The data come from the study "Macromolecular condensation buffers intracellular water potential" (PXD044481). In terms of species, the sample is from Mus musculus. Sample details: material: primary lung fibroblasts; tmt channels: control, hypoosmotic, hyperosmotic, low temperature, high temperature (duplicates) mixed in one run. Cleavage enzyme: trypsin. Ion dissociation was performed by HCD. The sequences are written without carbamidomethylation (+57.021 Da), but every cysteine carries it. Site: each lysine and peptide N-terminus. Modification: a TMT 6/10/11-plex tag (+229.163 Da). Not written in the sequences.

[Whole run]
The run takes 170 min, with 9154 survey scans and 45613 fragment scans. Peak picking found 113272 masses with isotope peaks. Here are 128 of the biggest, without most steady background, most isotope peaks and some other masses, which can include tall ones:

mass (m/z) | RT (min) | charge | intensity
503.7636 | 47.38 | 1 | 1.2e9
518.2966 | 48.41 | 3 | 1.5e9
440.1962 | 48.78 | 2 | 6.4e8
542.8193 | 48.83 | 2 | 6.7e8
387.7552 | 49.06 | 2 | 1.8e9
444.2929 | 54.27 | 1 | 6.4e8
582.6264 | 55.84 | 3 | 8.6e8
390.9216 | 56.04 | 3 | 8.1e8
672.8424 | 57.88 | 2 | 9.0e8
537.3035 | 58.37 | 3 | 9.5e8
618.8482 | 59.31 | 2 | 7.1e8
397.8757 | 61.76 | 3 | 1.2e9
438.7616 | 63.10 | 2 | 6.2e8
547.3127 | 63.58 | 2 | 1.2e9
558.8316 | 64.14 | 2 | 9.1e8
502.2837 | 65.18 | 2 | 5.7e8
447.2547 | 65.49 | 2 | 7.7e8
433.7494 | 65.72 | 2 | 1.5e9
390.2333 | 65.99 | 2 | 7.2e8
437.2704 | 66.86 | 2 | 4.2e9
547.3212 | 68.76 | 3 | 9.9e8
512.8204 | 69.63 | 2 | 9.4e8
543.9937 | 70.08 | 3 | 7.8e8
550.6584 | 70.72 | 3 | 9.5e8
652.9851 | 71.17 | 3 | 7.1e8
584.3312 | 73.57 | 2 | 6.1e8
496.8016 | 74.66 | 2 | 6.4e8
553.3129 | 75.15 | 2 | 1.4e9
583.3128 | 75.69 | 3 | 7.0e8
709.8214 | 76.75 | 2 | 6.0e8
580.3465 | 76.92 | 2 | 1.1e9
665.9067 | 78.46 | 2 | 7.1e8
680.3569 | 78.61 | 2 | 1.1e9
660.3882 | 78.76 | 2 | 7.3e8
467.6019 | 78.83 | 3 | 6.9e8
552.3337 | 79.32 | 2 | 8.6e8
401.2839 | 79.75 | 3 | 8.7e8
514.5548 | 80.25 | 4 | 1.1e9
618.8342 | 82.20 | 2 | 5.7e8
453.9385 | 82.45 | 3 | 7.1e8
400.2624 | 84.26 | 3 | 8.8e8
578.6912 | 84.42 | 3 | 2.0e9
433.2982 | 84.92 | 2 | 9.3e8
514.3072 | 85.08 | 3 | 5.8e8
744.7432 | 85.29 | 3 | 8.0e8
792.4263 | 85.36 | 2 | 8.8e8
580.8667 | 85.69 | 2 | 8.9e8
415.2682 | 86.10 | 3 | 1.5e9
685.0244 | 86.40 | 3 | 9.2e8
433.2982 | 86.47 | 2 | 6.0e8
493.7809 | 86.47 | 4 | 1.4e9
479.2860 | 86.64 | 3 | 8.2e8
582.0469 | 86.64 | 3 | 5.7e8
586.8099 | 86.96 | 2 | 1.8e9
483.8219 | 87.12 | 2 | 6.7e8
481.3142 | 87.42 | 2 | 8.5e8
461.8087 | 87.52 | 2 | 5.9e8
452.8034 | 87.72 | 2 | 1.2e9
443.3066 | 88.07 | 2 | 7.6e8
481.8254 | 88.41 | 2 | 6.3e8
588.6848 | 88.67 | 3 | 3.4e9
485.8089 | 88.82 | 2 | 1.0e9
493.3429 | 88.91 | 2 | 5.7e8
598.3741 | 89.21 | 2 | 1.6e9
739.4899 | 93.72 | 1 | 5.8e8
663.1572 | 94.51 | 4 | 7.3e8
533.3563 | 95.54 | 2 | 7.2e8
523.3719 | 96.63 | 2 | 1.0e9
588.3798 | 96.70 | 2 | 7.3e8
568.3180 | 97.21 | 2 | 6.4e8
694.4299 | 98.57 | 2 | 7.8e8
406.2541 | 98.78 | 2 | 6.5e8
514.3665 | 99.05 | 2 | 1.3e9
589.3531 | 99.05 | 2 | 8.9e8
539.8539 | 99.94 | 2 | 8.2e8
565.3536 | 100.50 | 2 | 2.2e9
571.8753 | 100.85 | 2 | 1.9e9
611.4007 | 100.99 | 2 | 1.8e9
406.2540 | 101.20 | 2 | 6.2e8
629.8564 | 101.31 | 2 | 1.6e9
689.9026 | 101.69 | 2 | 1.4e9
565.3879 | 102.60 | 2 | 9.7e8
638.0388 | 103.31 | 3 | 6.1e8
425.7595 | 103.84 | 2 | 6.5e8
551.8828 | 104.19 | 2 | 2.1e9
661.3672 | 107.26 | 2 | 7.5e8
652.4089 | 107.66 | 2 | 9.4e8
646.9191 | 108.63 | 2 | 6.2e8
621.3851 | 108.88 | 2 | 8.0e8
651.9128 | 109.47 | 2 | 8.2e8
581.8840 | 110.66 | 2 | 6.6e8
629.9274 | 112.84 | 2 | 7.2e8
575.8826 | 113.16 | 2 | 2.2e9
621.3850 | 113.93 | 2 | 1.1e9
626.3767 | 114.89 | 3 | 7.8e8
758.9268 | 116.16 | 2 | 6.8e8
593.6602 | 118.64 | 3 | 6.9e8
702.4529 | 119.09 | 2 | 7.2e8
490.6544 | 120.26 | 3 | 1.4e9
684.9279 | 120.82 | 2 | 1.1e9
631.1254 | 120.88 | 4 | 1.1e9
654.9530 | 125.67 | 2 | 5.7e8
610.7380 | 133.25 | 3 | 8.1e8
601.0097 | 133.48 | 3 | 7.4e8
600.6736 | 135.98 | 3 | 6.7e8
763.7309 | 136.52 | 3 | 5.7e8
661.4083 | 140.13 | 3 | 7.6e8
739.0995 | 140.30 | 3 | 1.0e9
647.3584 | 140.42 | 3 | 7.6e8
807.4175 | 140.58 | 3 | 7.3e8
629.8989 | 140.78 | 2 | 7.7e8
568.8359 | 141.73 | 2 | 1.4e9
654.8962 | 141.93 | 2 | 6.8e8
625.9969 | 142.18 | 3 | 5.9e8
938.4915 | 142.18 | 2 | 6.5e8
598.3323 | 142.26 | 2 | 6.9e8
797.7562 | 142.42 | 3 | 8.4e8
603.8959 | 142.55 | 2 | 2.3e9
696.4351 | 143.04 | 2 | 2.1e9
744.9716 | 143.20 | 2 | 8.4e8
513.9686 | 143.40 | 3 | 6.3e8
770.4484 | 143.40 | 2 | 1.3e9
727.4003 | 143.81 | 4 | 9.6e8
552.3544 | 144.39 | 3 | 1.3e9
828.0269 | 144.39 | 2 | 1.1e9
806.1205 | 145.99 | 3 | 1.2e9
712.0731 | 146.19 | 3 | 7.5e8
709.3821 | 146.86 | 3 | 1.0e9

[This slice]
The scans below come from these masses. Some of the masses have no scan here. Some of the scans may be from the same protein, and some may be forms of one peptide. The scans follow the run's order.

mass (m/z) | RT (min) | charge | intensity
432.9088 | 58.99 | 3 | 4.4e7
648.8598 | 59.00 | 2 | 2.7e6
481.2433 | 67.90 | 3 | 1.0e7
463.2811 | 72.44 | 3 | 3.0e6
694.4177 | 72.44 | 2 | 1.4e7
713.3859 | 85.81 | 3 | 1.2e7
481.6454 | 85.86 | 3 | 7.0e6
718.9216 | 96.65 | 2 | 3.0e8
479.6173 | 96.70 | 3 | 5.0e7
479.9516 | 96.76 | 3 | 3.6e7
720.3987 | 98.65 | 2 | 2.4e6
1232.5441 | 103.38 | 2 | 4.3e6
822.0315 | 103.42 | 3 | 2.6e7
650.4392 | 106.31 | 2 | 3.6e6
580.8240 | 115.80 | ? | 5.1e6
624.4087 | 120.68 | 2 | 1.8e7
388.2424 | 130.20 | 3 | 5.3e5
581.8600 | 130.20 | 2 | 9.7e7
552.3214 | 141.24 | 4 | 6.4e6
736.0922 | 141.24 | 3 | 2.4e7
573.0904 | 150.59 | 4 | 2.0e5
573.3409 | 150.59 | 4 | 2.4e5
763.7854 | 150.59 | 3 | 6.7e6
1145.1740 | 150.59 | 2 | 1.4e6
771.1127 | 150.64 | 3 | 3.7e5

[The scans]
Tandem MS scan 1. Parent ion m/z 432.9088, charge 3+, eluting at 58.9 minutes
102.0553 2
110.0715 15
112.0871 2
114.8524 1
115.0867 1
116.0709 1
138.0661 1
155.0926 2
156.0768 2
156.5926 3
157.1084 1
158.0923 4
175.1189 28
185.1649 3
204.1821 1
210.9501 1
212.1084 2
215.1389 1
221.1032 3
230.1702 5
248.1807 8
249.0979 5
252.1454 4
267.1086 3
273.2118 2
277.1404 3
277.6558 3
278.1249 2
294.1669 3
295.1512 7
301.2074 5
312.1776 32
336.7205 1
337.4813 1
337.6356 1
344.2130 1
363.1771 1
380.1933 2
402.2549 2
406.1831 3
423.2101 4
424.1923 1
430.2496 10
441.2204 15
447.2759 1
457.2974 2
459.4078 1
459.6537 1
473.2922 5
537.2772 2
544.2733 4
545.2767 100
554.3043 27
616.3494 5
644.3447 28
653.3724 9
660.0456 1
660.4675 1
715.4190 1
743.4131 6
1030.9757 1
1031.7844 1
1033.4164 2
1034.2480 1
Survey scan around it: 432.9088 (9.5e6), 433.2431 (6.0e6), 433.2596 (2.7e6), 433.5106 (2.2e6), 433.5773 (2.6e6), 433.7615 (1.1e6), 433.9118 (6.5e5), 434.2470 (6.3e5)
Ions assigned:
- 102.0553: E immonium
- 110.0715: H immonium
- 112.0871: R-NH3 immonium
- 156.5926: y2++
- 157.1084: y1-H2O
- 158.0923: y1-NH3
- 175.1189: y1
- 212.1084: y3-H2O++
- 230.1702: tag ion
- 249.0979: internal EH-H2O
- 267.1086: internal EH
- 273.2118: a1
- 277.6558: y4++
- 294.1669: y2-H2O
- 295.1512: y2-NH3
- 301.2074: b1
- 312.1776: y2
- 380.1933: internal LEH
- 402.2549: a2
- 423.2101: y3-H2O
- 424.1923: y3-NH3
- 430.2496: b2
- 441.2204: y3
- 537.2772: y4-NH3
- 545.2767: b3
- 554.3043: y4
- 616.3494: a4
- 644.3447: b4
- 653.3724: y5
- 715.4190: a5
- 743.4131: b5
Candidate peptides:
- AEDVVLEHR: 99%
From: Chitinase domain-containing protein 1 (Chid1, Q922Q9)

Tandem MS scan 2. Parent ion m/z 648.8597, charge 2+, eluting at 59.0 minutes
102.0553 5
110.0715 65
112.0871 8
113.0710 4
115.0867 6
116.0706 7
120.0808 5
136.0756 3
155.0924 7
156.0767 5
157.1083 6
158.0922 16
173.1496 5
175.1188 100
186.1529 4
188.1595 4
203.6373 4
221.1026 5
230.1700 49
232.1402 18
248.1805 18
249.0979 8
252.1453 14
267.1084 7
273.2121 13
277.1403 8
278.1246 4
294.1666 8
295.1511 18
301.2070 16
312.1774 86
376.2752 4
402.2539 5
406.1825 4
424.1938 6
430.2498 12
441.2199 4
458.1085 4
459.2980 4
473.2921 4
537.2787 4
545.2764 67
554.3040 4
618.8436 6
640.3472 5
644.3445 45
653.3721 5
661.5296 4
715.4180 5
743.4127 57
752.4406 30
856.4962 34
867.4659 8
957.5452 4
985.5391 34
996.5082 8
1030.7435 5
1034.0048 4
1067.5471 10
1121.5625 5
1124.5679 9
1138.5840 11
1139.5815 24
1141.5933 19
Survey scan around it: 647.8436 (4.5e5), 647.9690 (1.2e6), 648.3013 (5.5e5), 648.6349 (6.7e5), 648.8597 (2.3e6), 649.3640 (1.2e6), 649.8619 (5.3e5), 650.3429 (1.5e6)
Same neutral mass as scan 1, in a different charge state and at about the same time. The peaks in common include that scan's b3, b4, b5, y1, y2, y3, y4 and y5.
Ions assigned:
- 102.0553: E immonium
- 110.0715: H immonium
- 112.0871: R-NH3 immonium
- 157.1083: y1-H2O
- 158.0922: y1-NH3
- 175.1188: y1
- 230.1700: tag ion
- 249.0979: internal EH-H2O
- 267.1084: internal EH
- 273.2121: a1
- 294.1666: y2-H2O
- 295.1511: y2-NH3
- 301.2070: b1
- 312.1774: y2
- 402.2539: a2
- 424.1938: y3-NH3
- 430.2498: b2
- 441.2199: y3
- 537.2787: y4-NH3
- 545.2764: b3
- 554.3040: y4
- 640.3472: prec-NH3++
- 644.3445: b4
- 653.3721: y5
- 715.4180: a5
- 743.4127: b5
- 752.4406: y6
- 856.4962: b6
- 867.4659: y7
- 957.5452: a7
- 985.5391: b7
- 996.5082: y8
Candidate peptides:
- AEDVVLEHR: 99%
From: Chitinase domain-containing protein 1 (Chid1, Q922Q9)

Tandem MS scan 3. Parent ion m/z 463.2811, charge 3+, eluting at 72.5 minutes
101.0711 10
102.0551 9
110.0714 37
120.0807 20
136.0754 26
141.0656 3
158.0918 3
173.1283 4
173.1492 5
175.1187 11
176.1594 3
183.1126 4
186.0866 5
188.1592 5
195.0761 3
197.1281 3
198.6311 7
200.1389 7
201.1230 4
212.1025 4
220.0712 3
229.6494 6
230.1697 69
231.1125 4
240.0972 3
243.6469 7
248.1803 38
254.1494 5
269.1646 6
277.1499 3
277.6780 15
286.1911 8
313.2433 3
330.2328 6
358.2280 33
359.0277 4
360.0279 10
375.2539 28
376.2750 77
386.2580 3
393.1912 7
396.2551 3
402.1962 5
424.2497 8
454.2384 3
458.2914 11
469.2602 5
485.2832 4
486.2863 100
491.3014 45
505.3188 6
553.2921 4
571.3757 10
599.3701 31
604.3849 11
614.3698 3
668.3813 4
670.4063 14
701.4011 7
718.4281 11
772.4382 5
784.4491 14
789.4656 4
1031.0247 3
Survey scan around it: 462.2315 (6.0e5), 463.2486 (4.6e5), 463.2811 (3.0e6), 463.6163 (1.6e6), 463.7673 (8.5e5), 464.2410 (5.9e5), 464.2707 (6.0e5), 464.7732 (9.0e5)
Ions assigned:
- 101.0711: Q immonium
- 158.0918: internal AN-CO
- 186.0866: internal AN
- 230.1697: tag ion
- 330.2328: a1
- 358.2280: b1
- 376.2750: y1
- 458.2914: a2
- 469.2602: b2-NH3
- 486.2863: b2
- 491.3014: y2
- 571.3757: a3
- 599.3701: b3
- 604.3849: y3
- 670.4063: b4
- 701.4011: y4-NH3
- 718.4281: y4
- 772.4382: y5-NH3
- 784.4491: b5
- 789.4656: y5
Candidate peptides:
- QQIANLDK: 99%
From: Ubiquitin carboxyl-terminal hydrolase 39 (Usp39, Q3TIX9)

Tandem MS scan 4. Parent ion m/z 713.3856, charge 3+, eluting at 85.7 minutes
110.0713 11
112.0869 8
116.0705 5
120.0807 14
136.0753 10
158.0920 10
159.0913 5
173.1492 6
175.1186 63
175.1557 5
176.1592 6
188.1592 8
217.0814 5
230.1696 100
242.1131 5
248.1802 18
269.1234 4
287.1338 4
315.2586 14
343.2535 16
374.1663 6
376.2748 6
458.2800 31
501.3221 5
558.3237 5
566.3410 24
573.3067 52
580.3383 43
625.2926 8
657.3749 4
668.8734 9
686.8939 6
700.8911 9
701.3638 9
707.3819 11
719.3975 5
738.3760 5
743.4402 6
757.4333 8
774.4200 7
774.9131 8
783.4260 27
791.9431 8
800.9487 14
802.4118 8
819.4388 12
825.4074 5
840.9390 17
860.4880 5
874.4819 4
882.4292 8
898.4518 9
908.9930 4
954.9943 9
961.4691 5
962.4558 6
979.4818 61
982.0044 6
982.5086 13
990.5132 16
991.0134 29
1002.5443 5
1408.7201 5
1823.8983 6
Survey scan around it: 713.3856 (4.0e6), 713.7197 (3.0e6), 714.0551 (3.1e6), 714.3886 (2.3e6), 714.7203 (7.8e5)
Ions assigned:
- 112.0869: R-NH3 immonium
- 120.0807: F immonium
- 158.0920: y1-NH3
- 175.1186: y1
- 217.0814: internal SE
- 230.1696: tag ion
- 242.1131: internal PGS
- 287.1338: y2-NH3
- 315.2586: a1
- 343.2535: b1
- 374.1663: y3-NH3
- 458.2800: b2
- 573.3067: b3
- 580.3383: b6++
- 625.2926: y5
- 657.3749: b8++
- 668.8734: y10++
- 700.8911: b9++
- 701.3638: b4
- 707.3819: prec-H2O+++
- 719.3975: y11++
- 738.3760: y6
- 757.4333: b10++
- 774.4200: y12-H2O++
- 774.9131: y12-NH3++
- 783.4260: y12++
- 791.9431: b11-H2O++
- 800.9487: b11++
- 802.4118: b5
- 825.4074: y7
- 840.9390: y13++
- 874.4819: b12++
- 882.4292: y8
- 898.4518: y14++
- 908.9930: b13-H2O++
- 961.4691: y9-H2O
- 962.4558: y9-NH3
- 979.4818: y9
Candidate peptides:
- LDDQTKPGSLSFSER: 99%
From: Runt-related transcription factor 1 (Runx1, Q03347)

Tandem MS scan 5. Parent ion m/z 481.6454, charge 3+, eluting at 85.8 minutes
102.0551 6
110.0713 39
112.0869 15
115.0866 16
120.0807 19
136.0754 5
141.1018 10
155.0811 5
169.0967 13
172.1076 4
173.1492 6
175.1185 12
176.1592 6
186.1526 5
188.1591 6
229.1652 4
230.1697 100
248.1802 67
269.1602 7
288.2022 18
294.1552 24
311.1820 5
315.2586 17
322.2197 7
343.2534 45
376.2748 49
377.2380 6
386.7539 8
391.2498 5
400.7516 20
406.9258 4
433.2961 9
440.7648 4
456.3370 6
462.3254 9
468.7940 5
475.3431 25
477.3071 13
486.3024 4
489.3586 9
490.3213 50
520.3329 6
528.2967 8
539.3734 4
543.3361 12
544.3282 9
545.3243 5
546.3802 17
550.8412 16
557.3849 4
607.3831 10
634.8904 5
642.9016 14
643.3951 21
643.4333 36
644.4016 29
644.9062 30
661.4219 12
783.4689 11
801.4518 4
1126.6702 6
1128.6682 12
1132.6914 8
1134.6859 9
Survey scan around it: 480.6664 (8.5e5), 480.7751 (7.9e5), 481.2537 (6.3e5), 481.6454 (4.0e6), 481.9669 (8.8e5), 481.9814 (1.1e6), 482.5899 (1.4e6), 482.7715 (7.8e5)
Ions assigned:
- 112.0869: R-NH3 immonium
- 120.0807: F immonium
- 230.1697: tag ion
- 311.1820: internal PGR
- 315.2586: a1
- 322.2197: y4++
- 343.2534: b1
- 376.2748: y1
- 400.7516: b5++
- 440.7648: b6-NH3++
- 462.3254: a2
- 468.7940: y7-NH3++
- 475.3431: y2
- 477.3071: y7++
- 490.3213: b2
- 546.3802: y3
- 550.8412: y8++
- 643.4333: y4
- 644.4016: b4
- 783.4689: b5-NH3
Candidate peptides:
- LFPGRPAVK: 99%
From: Sulfhydryl oxidase 2 (Qsox2, Q3TMX7)

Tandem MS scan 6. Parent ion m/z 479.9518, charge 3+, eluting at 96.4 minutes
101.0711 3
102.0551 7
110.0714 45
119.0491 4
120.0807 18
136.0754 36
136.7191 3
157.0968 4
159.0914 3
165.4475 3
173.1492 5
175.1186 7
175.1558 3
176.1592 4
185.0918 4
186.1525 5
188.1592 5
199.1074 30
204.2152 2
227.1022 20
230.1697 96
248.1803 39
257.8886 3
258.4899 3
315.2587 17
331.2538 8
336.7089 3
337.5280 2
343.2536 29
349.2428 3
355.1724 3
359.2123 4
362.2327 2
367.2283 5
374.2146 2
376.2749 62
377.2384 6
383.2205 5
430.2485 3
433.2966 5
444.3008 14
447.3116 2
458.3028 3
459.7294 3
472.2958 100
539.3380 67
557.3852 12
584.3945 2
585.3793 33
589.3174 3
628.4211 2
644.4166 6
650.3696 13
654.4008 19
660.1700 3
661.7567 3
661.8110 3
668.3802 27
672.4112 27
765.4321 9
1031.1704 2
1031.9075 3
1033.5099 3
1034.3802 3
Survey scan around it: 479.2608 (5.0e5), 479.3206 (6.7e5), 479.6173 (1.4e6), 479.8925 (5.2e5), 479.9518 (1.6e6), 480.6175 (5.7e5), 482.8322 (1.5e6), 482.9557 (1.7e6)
Ions assigned:
- 102.0551: E immonium
- 136.0754: Y immonium
- 157.0968: internal SP-CO
- 185.0918: internal SP
- 199.1074: internal PE-CO
- 227.1022: internal PE
- 230.1697: tag ion
- 315.2587: a1
- 343.2536: b1
- 374.2146: y4-H2O++
- 376.2749: y1
- 383.2205: y4++
- 444.3008: a2
- 472.2958: b2
- 539.3380: y2
- 557.3852: a3
- 585.3793: b3
- 644.4166: a4
- 650.3696: y3-H2O
- 654.4008: b4-H2O
- 668.3802: y3
- 672.4112: b4
- 765.4321: y4
Candidate peptides:
- IEISPEYK isolated at M+1: 99%
From: Vascular cell adhesion protein 1 (Vcam1, P29533)

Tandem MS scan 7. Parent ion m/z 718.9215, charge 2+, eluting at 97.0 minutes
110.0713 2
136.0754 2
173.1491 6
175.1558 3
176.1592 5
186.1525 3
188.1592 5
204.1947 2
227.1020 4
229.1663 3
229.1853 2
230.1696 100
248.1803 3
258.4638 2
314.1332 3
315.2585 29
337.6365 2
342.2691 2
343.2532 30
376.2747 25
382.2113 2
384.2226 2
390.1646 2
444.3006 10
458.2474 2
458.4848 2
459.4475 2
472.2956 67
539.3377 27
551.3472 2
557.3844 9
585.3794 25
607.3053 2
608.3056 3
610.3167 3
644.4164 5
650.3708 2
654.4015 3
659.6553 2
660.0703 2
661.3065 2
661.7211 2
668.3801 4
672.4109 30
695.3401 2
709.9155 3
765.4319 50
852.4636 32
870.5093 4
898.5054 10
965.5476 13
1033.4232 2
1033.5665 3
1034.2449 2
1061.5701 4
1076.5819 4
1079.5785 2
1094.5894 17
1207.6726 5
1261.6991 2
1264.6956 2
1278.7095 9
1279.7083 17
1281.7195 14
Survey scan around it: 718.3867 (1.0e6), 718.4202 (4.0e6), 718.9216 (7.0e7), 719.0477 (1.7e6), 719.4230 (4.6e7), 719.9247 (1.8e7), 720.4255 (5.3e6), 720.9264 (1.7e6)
Ions assigned:
- 136.0754: Y immonium
- 227.1020: internal PE
- 230.1696: tag ion
- 314.1332: internal SPE
- 315.2585: a1
- 343.2532: b1
- 376.2747: y1
- 390.1646: internal PEY
- 444.3006: a2
- 472.2956: b2
- 539.3377: y2
- 557.3844: a3
- 585.3794: b3
- 644.4164: a4
- 650.3708: y3-H2O
- 654.4015: b4-H2O
- 668.3801: y3
- 672.4109: b4
- 709.9155: prec-H2O++
- 765.4319: y4
- 852.4636: y5
- 870.5093: a6
- 898.5054: b6
- 965.5476: y6
- 1033.5665: a7
- 1061.5701: b7
- 1076.5819: y7-H2O
- 1094.5894: y7
Candidate peptides:
- IEISPEYK: 99%
From: Vascular cell adhesion protein 1 (Vcam1, P29533)

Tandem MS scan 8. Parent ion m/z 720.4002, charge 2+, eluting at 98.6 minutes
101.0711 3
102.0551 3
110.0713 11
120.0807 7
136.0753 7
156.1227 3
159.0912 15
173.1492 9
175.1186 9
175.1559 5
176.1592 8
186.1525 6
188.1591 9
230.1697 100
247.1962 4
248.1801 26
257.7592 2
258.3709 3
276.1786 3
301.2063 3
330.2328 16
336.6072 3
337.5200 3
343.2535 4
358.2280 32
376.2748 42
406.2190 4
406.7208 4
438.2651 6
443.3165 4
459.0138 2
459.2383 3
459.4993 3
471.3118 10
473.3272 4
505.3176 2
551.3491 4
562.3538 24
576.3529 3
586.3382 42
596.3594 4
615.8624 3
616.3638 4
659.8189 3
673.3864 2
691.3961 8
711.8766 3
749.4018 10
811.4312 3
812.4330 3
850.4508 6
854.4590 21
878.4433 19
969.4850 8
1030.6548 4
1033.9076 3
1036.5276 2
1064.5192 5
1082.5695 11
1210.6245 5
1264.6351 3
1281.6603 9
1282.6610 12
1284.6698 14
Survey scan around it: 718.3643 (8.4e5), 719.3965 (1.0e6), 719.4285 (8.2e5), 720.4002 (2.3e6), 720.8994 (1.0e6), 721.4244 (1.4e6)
Ions assigned:
- 101.0711: Q immonium
- 102.0551: E immonium
- 136.0753: Y immonium
- 159.0912: W immonium
- 230.1697: tag ion
- 330.2328: a1
- 358.2280: b1
- 376.2748: y1
- 443.3165: a2
- 471.3118: b2
- 562.3538: y2
- 586.3382: b3
- 673.3864: y3-H2O
- 691.3961: y3
- 749.4018: b4
- 850.4508: a5
- 854.4590: y4
- 878.4433: b5
- 969.4850: y5
- 1036.5276: a6
- 1064.5192: b6
- 1082.5695: y6
Candidate peptides:
- QLDYEWK: 99%
From: 5'-AMP-activated protein kinase catalytic subunit alpha-1 (Prkaa1, Q5EG47)

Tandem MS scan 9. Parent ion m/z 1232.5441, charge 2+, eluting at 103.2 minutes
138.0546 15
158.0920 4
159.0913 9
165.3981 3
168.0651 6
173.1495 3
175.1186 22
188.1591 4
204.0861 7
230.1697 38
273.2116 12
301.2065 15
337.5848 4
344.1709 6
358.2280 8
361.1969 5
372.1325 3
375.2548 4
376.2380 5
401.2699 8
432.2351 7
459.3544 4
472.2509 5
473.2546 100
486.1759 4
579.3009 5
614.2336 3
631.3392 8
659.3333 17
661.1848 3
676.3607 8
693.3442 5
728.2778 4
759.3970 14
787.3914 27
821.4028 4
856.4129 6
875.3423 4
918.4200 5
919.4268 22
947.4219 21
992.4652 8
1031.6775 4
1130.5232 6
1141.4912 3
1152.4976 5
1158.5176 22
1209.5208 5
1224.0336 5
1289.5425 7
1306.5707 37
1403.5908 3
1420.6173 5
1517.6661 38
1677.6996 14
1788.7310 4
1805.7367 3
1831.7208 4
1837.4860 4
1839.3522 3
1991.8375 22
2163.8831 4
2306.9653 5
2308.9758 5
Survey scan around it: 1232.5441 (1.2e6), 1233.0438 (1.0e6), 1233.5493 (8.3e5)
Ions assigned:
- 158.0920: y1-NH3
- 159.0913: W immonium
- 175.1186: y1
- 230.1697: tag ion
- 273.2116: a1
- 301.2065: b1
- 344.1709: y2-NH3
- 358.2280: b2
- 361.1969: y2
- 372.1325: internal CPN
- 432.2351: y3
- 473.2546: b3
- 486.1759: internal PGCGN
- 579.3009: y4
- 614.2336: internal PGCGNQ
- 631.3392: a4
- 659.3333: b4
- 693.3442: y5
- 759.3970: a5
- 787.3914: b5
- 821.4028: y6
- 918.4200: y7-NH3
- 919.4268: a6
- 947.4219: b6
- 992.4652: y8
- 1130.5232: a8
- 1141.4912: b8-NH3
- 1152.4976: y9
- 1158.5176: b8
- 1209.5208: y10
- 1224.0336: prec-NH3++
- 1289.5425: y11-NH3
- 1306.5707: y11
- 1403.5908: y12-NH3
- 1420.6173: y12
- 1517.6661: y13
- 1677.6996: y14
- 1788.7310: y15-NH3
- 1991.8375: y16
- 2163.8831: y18
Candidate peptides:
- AGDWQCPNPGCGNQNFAWR: 99%
From: RNA-binding protein EWS (Ewsr1, Q61545)

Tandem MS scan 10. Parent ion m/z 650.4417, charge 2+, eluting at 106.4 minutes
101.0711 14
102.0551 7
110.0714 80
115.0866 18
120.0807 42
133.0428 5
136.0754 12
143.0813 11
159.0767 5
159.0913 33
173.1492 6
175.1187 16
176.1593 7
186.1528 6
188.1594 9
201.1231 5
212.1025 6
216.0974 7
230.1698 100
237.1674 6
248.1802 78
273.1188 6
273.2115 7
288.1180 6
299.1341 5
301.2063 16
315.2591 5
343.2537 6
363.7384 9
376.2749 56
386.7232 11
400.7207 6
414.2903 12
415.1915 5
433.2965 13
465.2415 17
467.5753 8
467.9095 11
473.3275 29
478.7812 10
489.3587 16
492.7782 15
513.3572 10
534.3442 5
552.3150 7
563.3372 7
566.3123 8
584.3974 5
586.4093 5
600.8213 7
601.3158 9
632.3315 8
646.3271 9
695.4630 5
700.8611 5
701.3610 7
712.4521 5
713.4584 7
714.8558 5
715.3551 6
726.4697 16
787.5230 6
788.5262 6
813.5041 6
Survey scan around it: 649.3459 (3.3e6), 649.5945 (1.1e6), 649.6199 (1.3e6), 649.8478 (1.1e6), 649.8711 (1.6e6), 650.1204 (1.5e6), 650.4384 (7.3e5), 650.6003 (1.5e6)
Ions assigned:
- 101.0711: Q immonium
- 230.1698: tag ion
- 273.2115: a1
- 301.2063: b1
- 376.2749: y1
- 414.2903: b2
- 489.3587: y2
- 513.3572: b3
- 584.3974: b4
- 712.4521: b5
- 787.5230: y5
Candidate peptides:
- ALVAQVIK: 90%
From: Bridge-like lipid transfer protein family member 2 (Bltp2, Q5SYL3)

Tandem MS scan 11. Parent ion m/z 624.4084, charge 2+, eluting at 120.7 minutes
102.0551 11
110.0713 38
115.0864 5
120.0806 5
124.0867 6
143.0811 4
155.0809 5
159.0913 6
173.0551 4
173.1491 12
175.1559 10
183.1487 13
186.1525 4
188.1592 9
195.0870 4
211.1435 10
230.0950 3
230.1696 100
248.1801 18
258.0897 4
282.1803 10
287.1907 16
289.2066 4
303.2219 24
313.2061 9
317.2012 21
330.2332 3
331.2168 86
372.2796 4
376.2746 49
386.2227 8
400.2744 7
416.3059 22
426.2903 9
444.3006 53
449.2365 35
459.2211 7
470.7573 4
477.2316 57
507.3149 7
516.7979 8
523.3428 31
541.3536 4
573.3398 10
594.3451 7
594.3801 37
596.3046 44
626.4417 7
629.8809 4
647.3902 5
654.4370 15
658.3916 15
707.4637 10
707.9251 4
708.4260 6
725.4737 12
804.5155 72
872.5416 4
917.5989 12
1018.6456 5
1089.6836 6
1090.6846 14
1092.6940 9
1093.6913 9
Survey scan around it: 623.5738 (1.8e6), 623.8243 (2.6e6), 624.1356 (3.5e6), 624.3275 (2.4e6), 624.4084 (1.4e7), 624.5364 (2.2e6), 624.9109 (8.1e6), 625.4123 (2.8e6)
Ions assigned:
- 120.0806: F immonium
- 183.1487: internal LP-CO
- 211.1435: internal LP
- 230.1696: tag ion
- 282.1803: internal PIA
- 303.2219: a1
- 331.2168: b1
- 376.2746: y1
- 416.3059: a2
- 426.2903: b2-H2O
- 444.3006: b2
- 523.3428: y2
- 541.3536: b3
- 594.3801: y3
- 626.4417: a4
- 654.4370: b4
- 707.4637: y4
- 725.4737: b5
- 804.5155: y5
- 872.5416: b6
- 917.5989: y6
Candidate peptides:
- TLPIAFK: 99%
From: Runt-related transcription factor 1 (Runx1, Q03347)

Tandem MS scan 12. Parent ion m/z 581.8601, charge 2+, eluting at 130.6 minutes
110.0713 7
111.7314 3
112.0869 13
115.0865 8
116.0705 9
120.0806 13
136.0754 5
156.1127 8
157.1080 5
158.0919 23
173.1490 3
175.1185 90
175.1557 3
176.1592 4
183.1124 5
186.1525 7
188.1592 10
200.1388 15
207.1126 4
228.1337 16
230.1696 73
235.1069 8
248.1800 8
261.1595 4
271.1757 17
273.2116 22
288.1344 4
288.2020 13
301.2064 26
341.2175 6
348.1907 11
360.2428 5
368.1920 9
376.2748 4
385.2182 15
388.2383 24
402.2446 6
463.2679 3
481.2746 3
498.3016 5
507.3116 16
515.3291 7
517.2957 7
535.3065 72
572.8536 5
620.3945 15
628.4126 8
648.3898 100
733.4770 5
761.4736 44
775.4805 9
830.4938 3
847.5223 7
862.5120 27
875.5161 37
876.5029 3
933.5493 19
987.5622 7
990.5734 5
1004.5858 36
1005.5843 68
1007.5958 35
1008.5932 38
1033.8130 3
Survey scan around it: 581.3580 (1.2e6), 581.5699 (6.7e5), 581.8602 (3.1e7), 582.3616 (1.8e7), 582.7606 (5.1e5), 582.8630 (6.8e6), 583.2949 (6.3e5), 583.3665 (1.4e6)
Ions assigned:
- 112.0869: R-NH3 immonium
- 120.0806: F immonium
- 157.1080: y1-H2O
- 158.0919: y1-NH3
- 175.1185: y1
- 200.1388: internal LN-CO
- 207.1126: internal SF-CO
- 228.1337: internal LN
- 230.1696: tag ion
- 235.1069: internal SF
- 261.1595: internal FL
- 271.1757: y2-NH3
- 273.2116: a1
- 288.2020: y2
- 301.2064: b1
- 341.2175: internal LLN
- 348.1907: internal SFL
- 360.2428: a2
- 385.2182: y3-NH3
- 388.2383: b2
- 402.2446: y3
- 498.3016: y4-NH3
- 507.3116: a3
- 515.3291: y4
- 517.2957: b3-H2O
- 535.3065: b3
- 572.8536: prec-H2O++
- 620.3945: a4
- 628.4126: y5
- 648.3898: b4
- 733.4770: a5
- 761.4736: b5
- 775.4805: y6
- 847.5223: a6
- 862.5120: y7
- 875.5161: b6
Candidate peptides:
- ASFLLNLR: 99%
From: Unconventional myosin-Ic (Myo1c, Q9WTI7)

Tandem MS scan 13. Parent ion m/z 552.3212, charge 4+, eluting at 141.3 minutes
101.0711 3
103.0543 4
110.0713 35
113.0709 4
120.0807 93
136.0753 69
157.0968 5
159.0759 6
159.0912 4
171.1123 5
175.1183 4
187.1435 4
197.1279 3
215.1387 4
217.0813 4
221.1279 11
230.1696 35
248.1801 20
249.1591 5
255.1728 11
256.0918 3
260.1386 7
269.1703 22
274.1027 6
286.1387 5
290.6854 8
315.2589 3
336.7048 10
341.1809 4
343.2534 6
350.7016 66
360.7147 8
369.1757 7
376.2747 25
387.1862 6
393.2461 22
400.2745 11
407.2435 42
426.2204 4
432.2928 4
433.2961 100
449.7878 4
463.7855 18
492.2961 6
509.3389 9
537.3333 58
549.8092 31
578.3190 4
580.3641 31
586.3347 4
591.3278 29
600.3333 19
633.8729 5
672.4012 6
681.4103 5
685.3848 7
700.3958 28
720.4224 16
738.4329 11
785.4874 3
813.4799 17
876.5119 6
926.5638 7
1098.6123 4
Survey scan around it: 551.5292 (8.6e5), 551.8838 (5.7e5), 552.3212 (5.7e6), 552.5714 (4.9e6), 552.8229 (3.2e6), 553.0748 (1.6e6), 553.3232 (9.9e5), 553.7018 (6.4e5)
Ions assigned:
- 110.0713: H immonium
- 120.0807: F immonium
- 136.0753: Y immonium
- 157.0968: internal GV
- 159.0759: internal GT
- 171.1123: internal LG
- 187.1435: internal TL-CO
- 197.1279: internal TL-H2O
- 215.1387: internal TL
- 217.0813: internal DT
- 230.1696: tag ion
- 256.0918: internal GDT-H2O
- 269.1703: b3++
- 274.1027: internal GDT
- 286.1387: internal LGD
- 290.6854: y3++
- 315.2589: a1
- 343.2534: b1
- 350.7016: b4++
- 360.7147: y5-H2O++
- 376.2747: y1
- 387.1862: internal LGDT
- 400.2745: b2
- 407.2435: b5++
- 433.2961: y2
- 463.7855: b6++
- 492.2961: b7++
- 509.3389: a3
- 537.3333: b3
- 549.8092: b8++
- 580.3641: y3
- 591.3278: b9-H2O++
- 600.3333: b9++
- 672.4012: a4
- 681.4103: y4
- 685.3848: b11++
- 700.3958: b4
- 720.4224: y5-H2O
- 738.4329: y5
- 785.4874: a5
- 813.4799: b5
- 876.5119: y7-H2O
- 926.5638: b6
- 1098.6123: b8
Candidate peptides:
- IGHYILGDTLGVGTFGK: 99%
From: 5'-AMP-activated protein kinase catalytic subunit alpha-1 (Prkaa1, Q5EG47)

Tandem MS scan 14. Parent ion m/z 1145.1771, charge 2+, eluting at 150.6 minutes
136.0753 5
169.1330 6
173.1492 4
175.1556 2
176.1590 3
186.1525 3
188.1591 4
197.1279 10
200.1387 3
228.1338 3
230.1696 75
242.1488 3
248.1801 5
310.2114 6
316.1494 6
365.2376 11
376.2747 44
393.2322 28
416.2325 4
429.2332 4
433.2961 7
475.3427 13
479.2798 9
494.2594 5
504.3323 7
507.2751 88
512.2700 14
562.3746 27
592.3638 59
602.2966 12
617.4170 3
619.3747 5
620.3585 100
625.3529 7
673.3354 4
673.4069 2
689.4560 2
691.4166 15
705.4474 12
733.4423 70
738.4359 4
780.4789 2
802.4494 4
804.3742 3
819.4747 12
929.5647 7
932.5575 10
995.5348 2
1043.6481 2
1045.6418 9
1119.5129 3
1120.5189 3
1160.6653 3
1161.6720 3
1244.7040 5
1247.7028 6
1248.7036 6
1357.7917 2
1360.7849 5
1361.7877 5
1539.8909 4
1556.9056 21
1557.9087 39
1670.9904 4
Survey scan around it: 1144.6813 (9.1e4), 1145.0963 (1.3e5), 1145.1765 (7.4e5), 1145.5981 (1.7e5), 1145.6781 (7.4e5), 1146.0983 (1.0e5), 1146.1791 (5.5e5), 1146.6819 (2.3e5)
Ions assigned:
- 136.0753: Y immonium
- 169.1330: internal PV-CO
- 197.1279: internal PV
- 200.1387: internal NI-CO
- 228.1338: internal NI
- 230.1696: tag ion
- 242.1488: internal LQ
- 310.2114: internal IPV
- 316.1494: internal LSD
- 365.2376: a1
- 376.2747: y1
- 393.2322: b1
- 429.2332: internal LSDI
- 475.3427: y2
- 479.2798: a2
- 507.2751: b2
- 512.2700: internal PVLSD
- 562.3746: y3
- 592.3638: a3
- 620.3585: b3
- 625.3529: internal PVLSDI
- 673.4069: y4-H2O
- 691.4166: y4
- 705.4474: a4
- 733.4423: b4
- 802.4494: y5-NH3
- 819.4747: y5
- 929.5647: b6
- 932.5575: y6
- 1045.6418: y7
- 1160.6653: y8
- 1161.6720: y8 13C
- 1244.7040: b9
- 1247.7028: y9
- 1248.7036: y9 13C
- 1357.7917: b10
- 1360.7849: y10
- 1361.7877: y10 13C
- 1539.8909: y12-NH3
- 1556.9056: y12
- 1557.9087: y12 13C
Candidate peptides:
- YNIIPVLSDILQESVK: 99%
From: V-type proton ATPase subunit H (Atp6v1h, Q8BVE3)
Probable second peptide in the scan: GEADAMSLDGGYLYIAGK/2 at m/z 1145.09, with b2 416.2325, y2 433.2961, y3 504.3323, b4 602.2966, y4 617.4170, b5 673.3354, y5 780.4789, b6 804.3742, b9 1119.5129

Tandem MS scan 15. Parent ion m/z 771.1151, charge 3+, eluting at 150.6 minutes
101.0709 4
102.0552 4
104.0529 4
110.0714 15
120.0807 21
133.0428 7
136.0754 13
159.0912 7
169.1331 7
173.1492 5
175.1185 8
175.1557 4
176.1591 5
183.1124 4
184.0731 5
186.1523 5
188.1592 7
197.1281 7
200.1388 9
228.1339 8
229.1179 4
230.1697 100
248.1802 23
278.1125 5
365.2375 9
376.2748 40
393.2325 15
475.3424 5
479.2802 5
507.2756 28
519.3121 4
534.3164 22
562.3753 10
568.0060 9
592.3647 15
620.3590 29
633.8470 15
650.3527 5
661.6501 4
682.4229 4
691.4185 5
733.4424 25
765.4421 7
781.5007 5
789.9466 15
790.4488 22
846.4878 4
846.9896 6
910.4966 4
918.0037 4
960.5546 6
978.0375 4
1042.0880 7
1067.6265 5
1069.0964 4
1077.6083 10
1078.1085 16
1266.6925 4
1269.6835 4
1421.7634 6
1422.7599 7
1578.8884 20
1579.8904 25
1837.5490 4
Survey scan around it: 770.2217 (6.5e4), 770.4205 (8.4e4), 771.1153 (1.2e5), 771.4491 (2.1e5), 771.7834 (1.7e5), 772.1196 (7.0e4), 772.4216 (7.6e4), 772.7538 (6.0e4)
Against scan 14, this peptide measures about 21.98 Da heavier. The peaks in common include scan 14's b1, b2, b3, b4, y1, y2, y3 and y4. Moved by the same mass: scan 14's b9 to 1266.6925, y9 to 1269.6835, y12 to 1578.8884.
Ions assigned:
- 101.0709: Q immonium
- 102.0552: E immonium
- 136.0754: Y immonium
- 230.1697: tag ion
- 365.2375: a1
- 376.2748: y1
- 393.2325: b1
- 475.3424: y2
- 479.2802: a2
- 507.2756: b2
- 562.3753: y3
- 592.3647: a3
- 620.3590: b3
- 691.4185: y4
- 733.4424: b4
- 765.4421: prec-NH3+++
- 789.9466: y12++
- 790.4488: y12++ 13C
- 846.4878: y13++
- 846.9896: y13++ 13C
- 1266.6925: b9
- 1269.6835: y9
- 1578.8884: y12
- 1579.8904: y12 13C
Candidate peptides:
- YNIIPVLSDILQESVK with a sodium ion in place of a proton (+21.982 Da) (unlocalised): 90%
From: V-type proton ATPase subunit H (Atp6v1h, Q8BVE3)

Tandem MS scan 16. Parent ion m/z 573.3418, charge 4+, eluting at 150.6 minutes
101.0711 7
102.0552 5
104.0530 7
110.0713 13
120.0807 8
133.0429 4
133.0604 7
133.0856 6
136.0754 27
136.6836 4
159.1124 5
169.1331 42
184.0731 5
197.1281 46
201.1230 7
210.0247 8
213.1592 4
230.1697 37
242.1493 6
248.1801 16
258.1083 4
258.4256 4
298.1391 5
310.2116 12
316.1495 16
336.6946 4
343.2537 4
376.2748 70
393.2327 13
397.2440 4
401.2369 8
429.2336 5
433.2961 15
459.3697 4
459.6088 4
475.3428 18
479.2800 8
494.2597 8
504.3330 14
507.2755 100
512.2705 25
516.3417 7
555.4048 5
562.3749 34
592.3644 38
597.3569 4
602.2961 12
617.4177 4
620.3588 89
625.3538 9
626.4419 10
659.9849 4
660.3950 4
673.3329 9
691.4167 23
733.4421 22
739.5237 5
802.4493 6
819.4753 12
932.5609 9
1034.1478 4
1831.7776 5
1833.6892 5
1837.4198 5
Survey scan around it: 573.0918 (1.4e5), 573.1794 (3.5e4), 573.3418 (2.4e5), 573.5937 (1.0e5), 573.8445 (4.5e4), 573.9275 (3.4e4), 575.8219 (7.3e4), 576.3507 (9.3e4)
Ions assigned:
- 101.0711: Q immonium
- 102.0552: E immonium
- 136.0754: Y immonium
- 169.1331: internal PV-CO
- 197.1281: internal PV
- 201.1230: internal LS
- 213.1592: internal VL
- 230.1697: tag ion
- 242.1493: internal LQ
- 258.1083: internal QE
- 298.1391: internal LSD-H2O
- 310.2116: internal IPV
- 316.1495: internal LSD
- 376.2748: y1
- 393.2327: b1
- 397.2440: internal PVLS
- 401.2369: y5-H2O++
- 429.2336: internal LSDI
- 475.3428: y2
- 479.2800: a2
- 507.2755: b2
- 512.2705: internal PVLSD
- 562.3749: y3
- 592.3644: a3
- 620.3588: b3
- 625.3538: internal PVLSDI
- 691.4167: y4
- 733.4421: b4
- 802.4493: y5-NH3
- 819.4753: y5
- 932.5609: y6
Candidate peptides:
- YNIIPVLSDILQESVK isolated at M+1: 99%
From: V-type proton ATPase subunit H (Atp6v1h, Q8BVE3)

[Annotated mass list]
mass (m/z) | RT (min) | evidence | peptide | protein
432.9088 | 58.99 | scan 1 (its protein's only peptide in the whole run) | AEDVVLEHR | Chid1 (rests on one peptide)
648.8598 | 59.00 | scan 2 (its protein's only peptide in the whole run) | AEDVVLEHR | Chid1 (rests on one peptide)
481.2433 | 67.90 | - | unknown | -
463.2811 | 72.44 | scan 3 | QQIANLDK | Usp39
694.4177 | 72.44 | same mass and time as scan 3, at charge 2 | QQIANLDK | Usp39
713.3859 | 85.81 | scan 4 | LDDQTKPGSLSFSER | Runx1
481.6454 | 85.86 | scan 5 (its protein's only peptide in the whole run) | LFPGRPAVK | Qsox2 (rests on one peptide)
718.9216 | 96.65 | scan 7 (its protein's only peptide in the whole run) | IEISPEYK | Vcam1 (rests on one peptide)
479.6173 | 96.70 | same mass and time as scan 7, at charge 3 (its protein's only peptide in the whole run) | IEISPEYK | Vcam1 (rests on one peptide)
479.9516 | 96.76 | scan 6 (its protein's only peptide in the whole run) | IEISPEYK isolated at M+1 | Vcam1 (rests on one peptide)
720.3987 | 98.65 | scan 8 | QLDYEWK | Prkaa1
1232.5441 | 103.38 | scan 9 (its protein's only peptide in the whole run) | AGDWQCPNPGCGNQNFAWR | Ewsr1 (rests on one peptide)
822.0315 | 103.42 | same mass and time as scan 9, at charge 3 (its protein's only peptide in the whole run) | AGDWQCPNPGCGNQNFAWR | Ewsr1 (rests on one peptide)
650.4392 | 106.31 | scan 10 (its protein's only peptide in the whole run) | ALVAQVIK | Bltp2 (rests on one peptide)
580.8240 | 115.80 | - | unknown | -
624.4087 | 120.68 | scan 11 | TLPIAFK | Runx1
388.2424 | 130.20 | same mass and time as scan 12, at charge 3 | ASFLLNLR | Myo1c
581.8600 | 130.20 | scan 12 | ASFLLNLR | Myo1c
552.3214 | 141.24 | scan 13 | IGHYILGDTLGVGTFGK | Prkaa1
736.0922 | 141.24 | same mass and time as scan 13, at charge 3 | IGHYILGDTLGVGTFGK | Prkaa1
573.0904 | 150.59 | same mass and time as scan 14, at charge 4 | YNIIPVLSDILQESVK | Atp6v1h
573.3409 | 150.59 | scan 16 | YNIIPVLSDILQESVK isolated at M+1 | Atp6v1h
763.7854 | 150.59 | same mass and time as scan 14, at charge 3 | YNIIPVLSDILQESVK | Atp6v1h
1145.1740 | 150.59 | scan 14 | YNIIPVLSDILQESVK | Atp6v1h
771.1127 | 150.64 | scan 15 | YNIIPVLSDILQESVK, carrying a sodium ion in place of a proton (+21.982 Da) at an undetermined site | Atp6v1h

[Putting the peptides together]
- Scans 4 and 11: 2 peptides of Runt-related transcription factor 1 (Runx1, Q03347). These scans cover residues 84-90 and 183-197 of its 451 residues.
- Scans 8 and 13: 2 peptides of 5'-AMP-activated protein kinase catalytic subunit alpha-1 (Prkaa1, Q5EG47). These scans cover residues 24-40 and 430-436 of its 559 residues.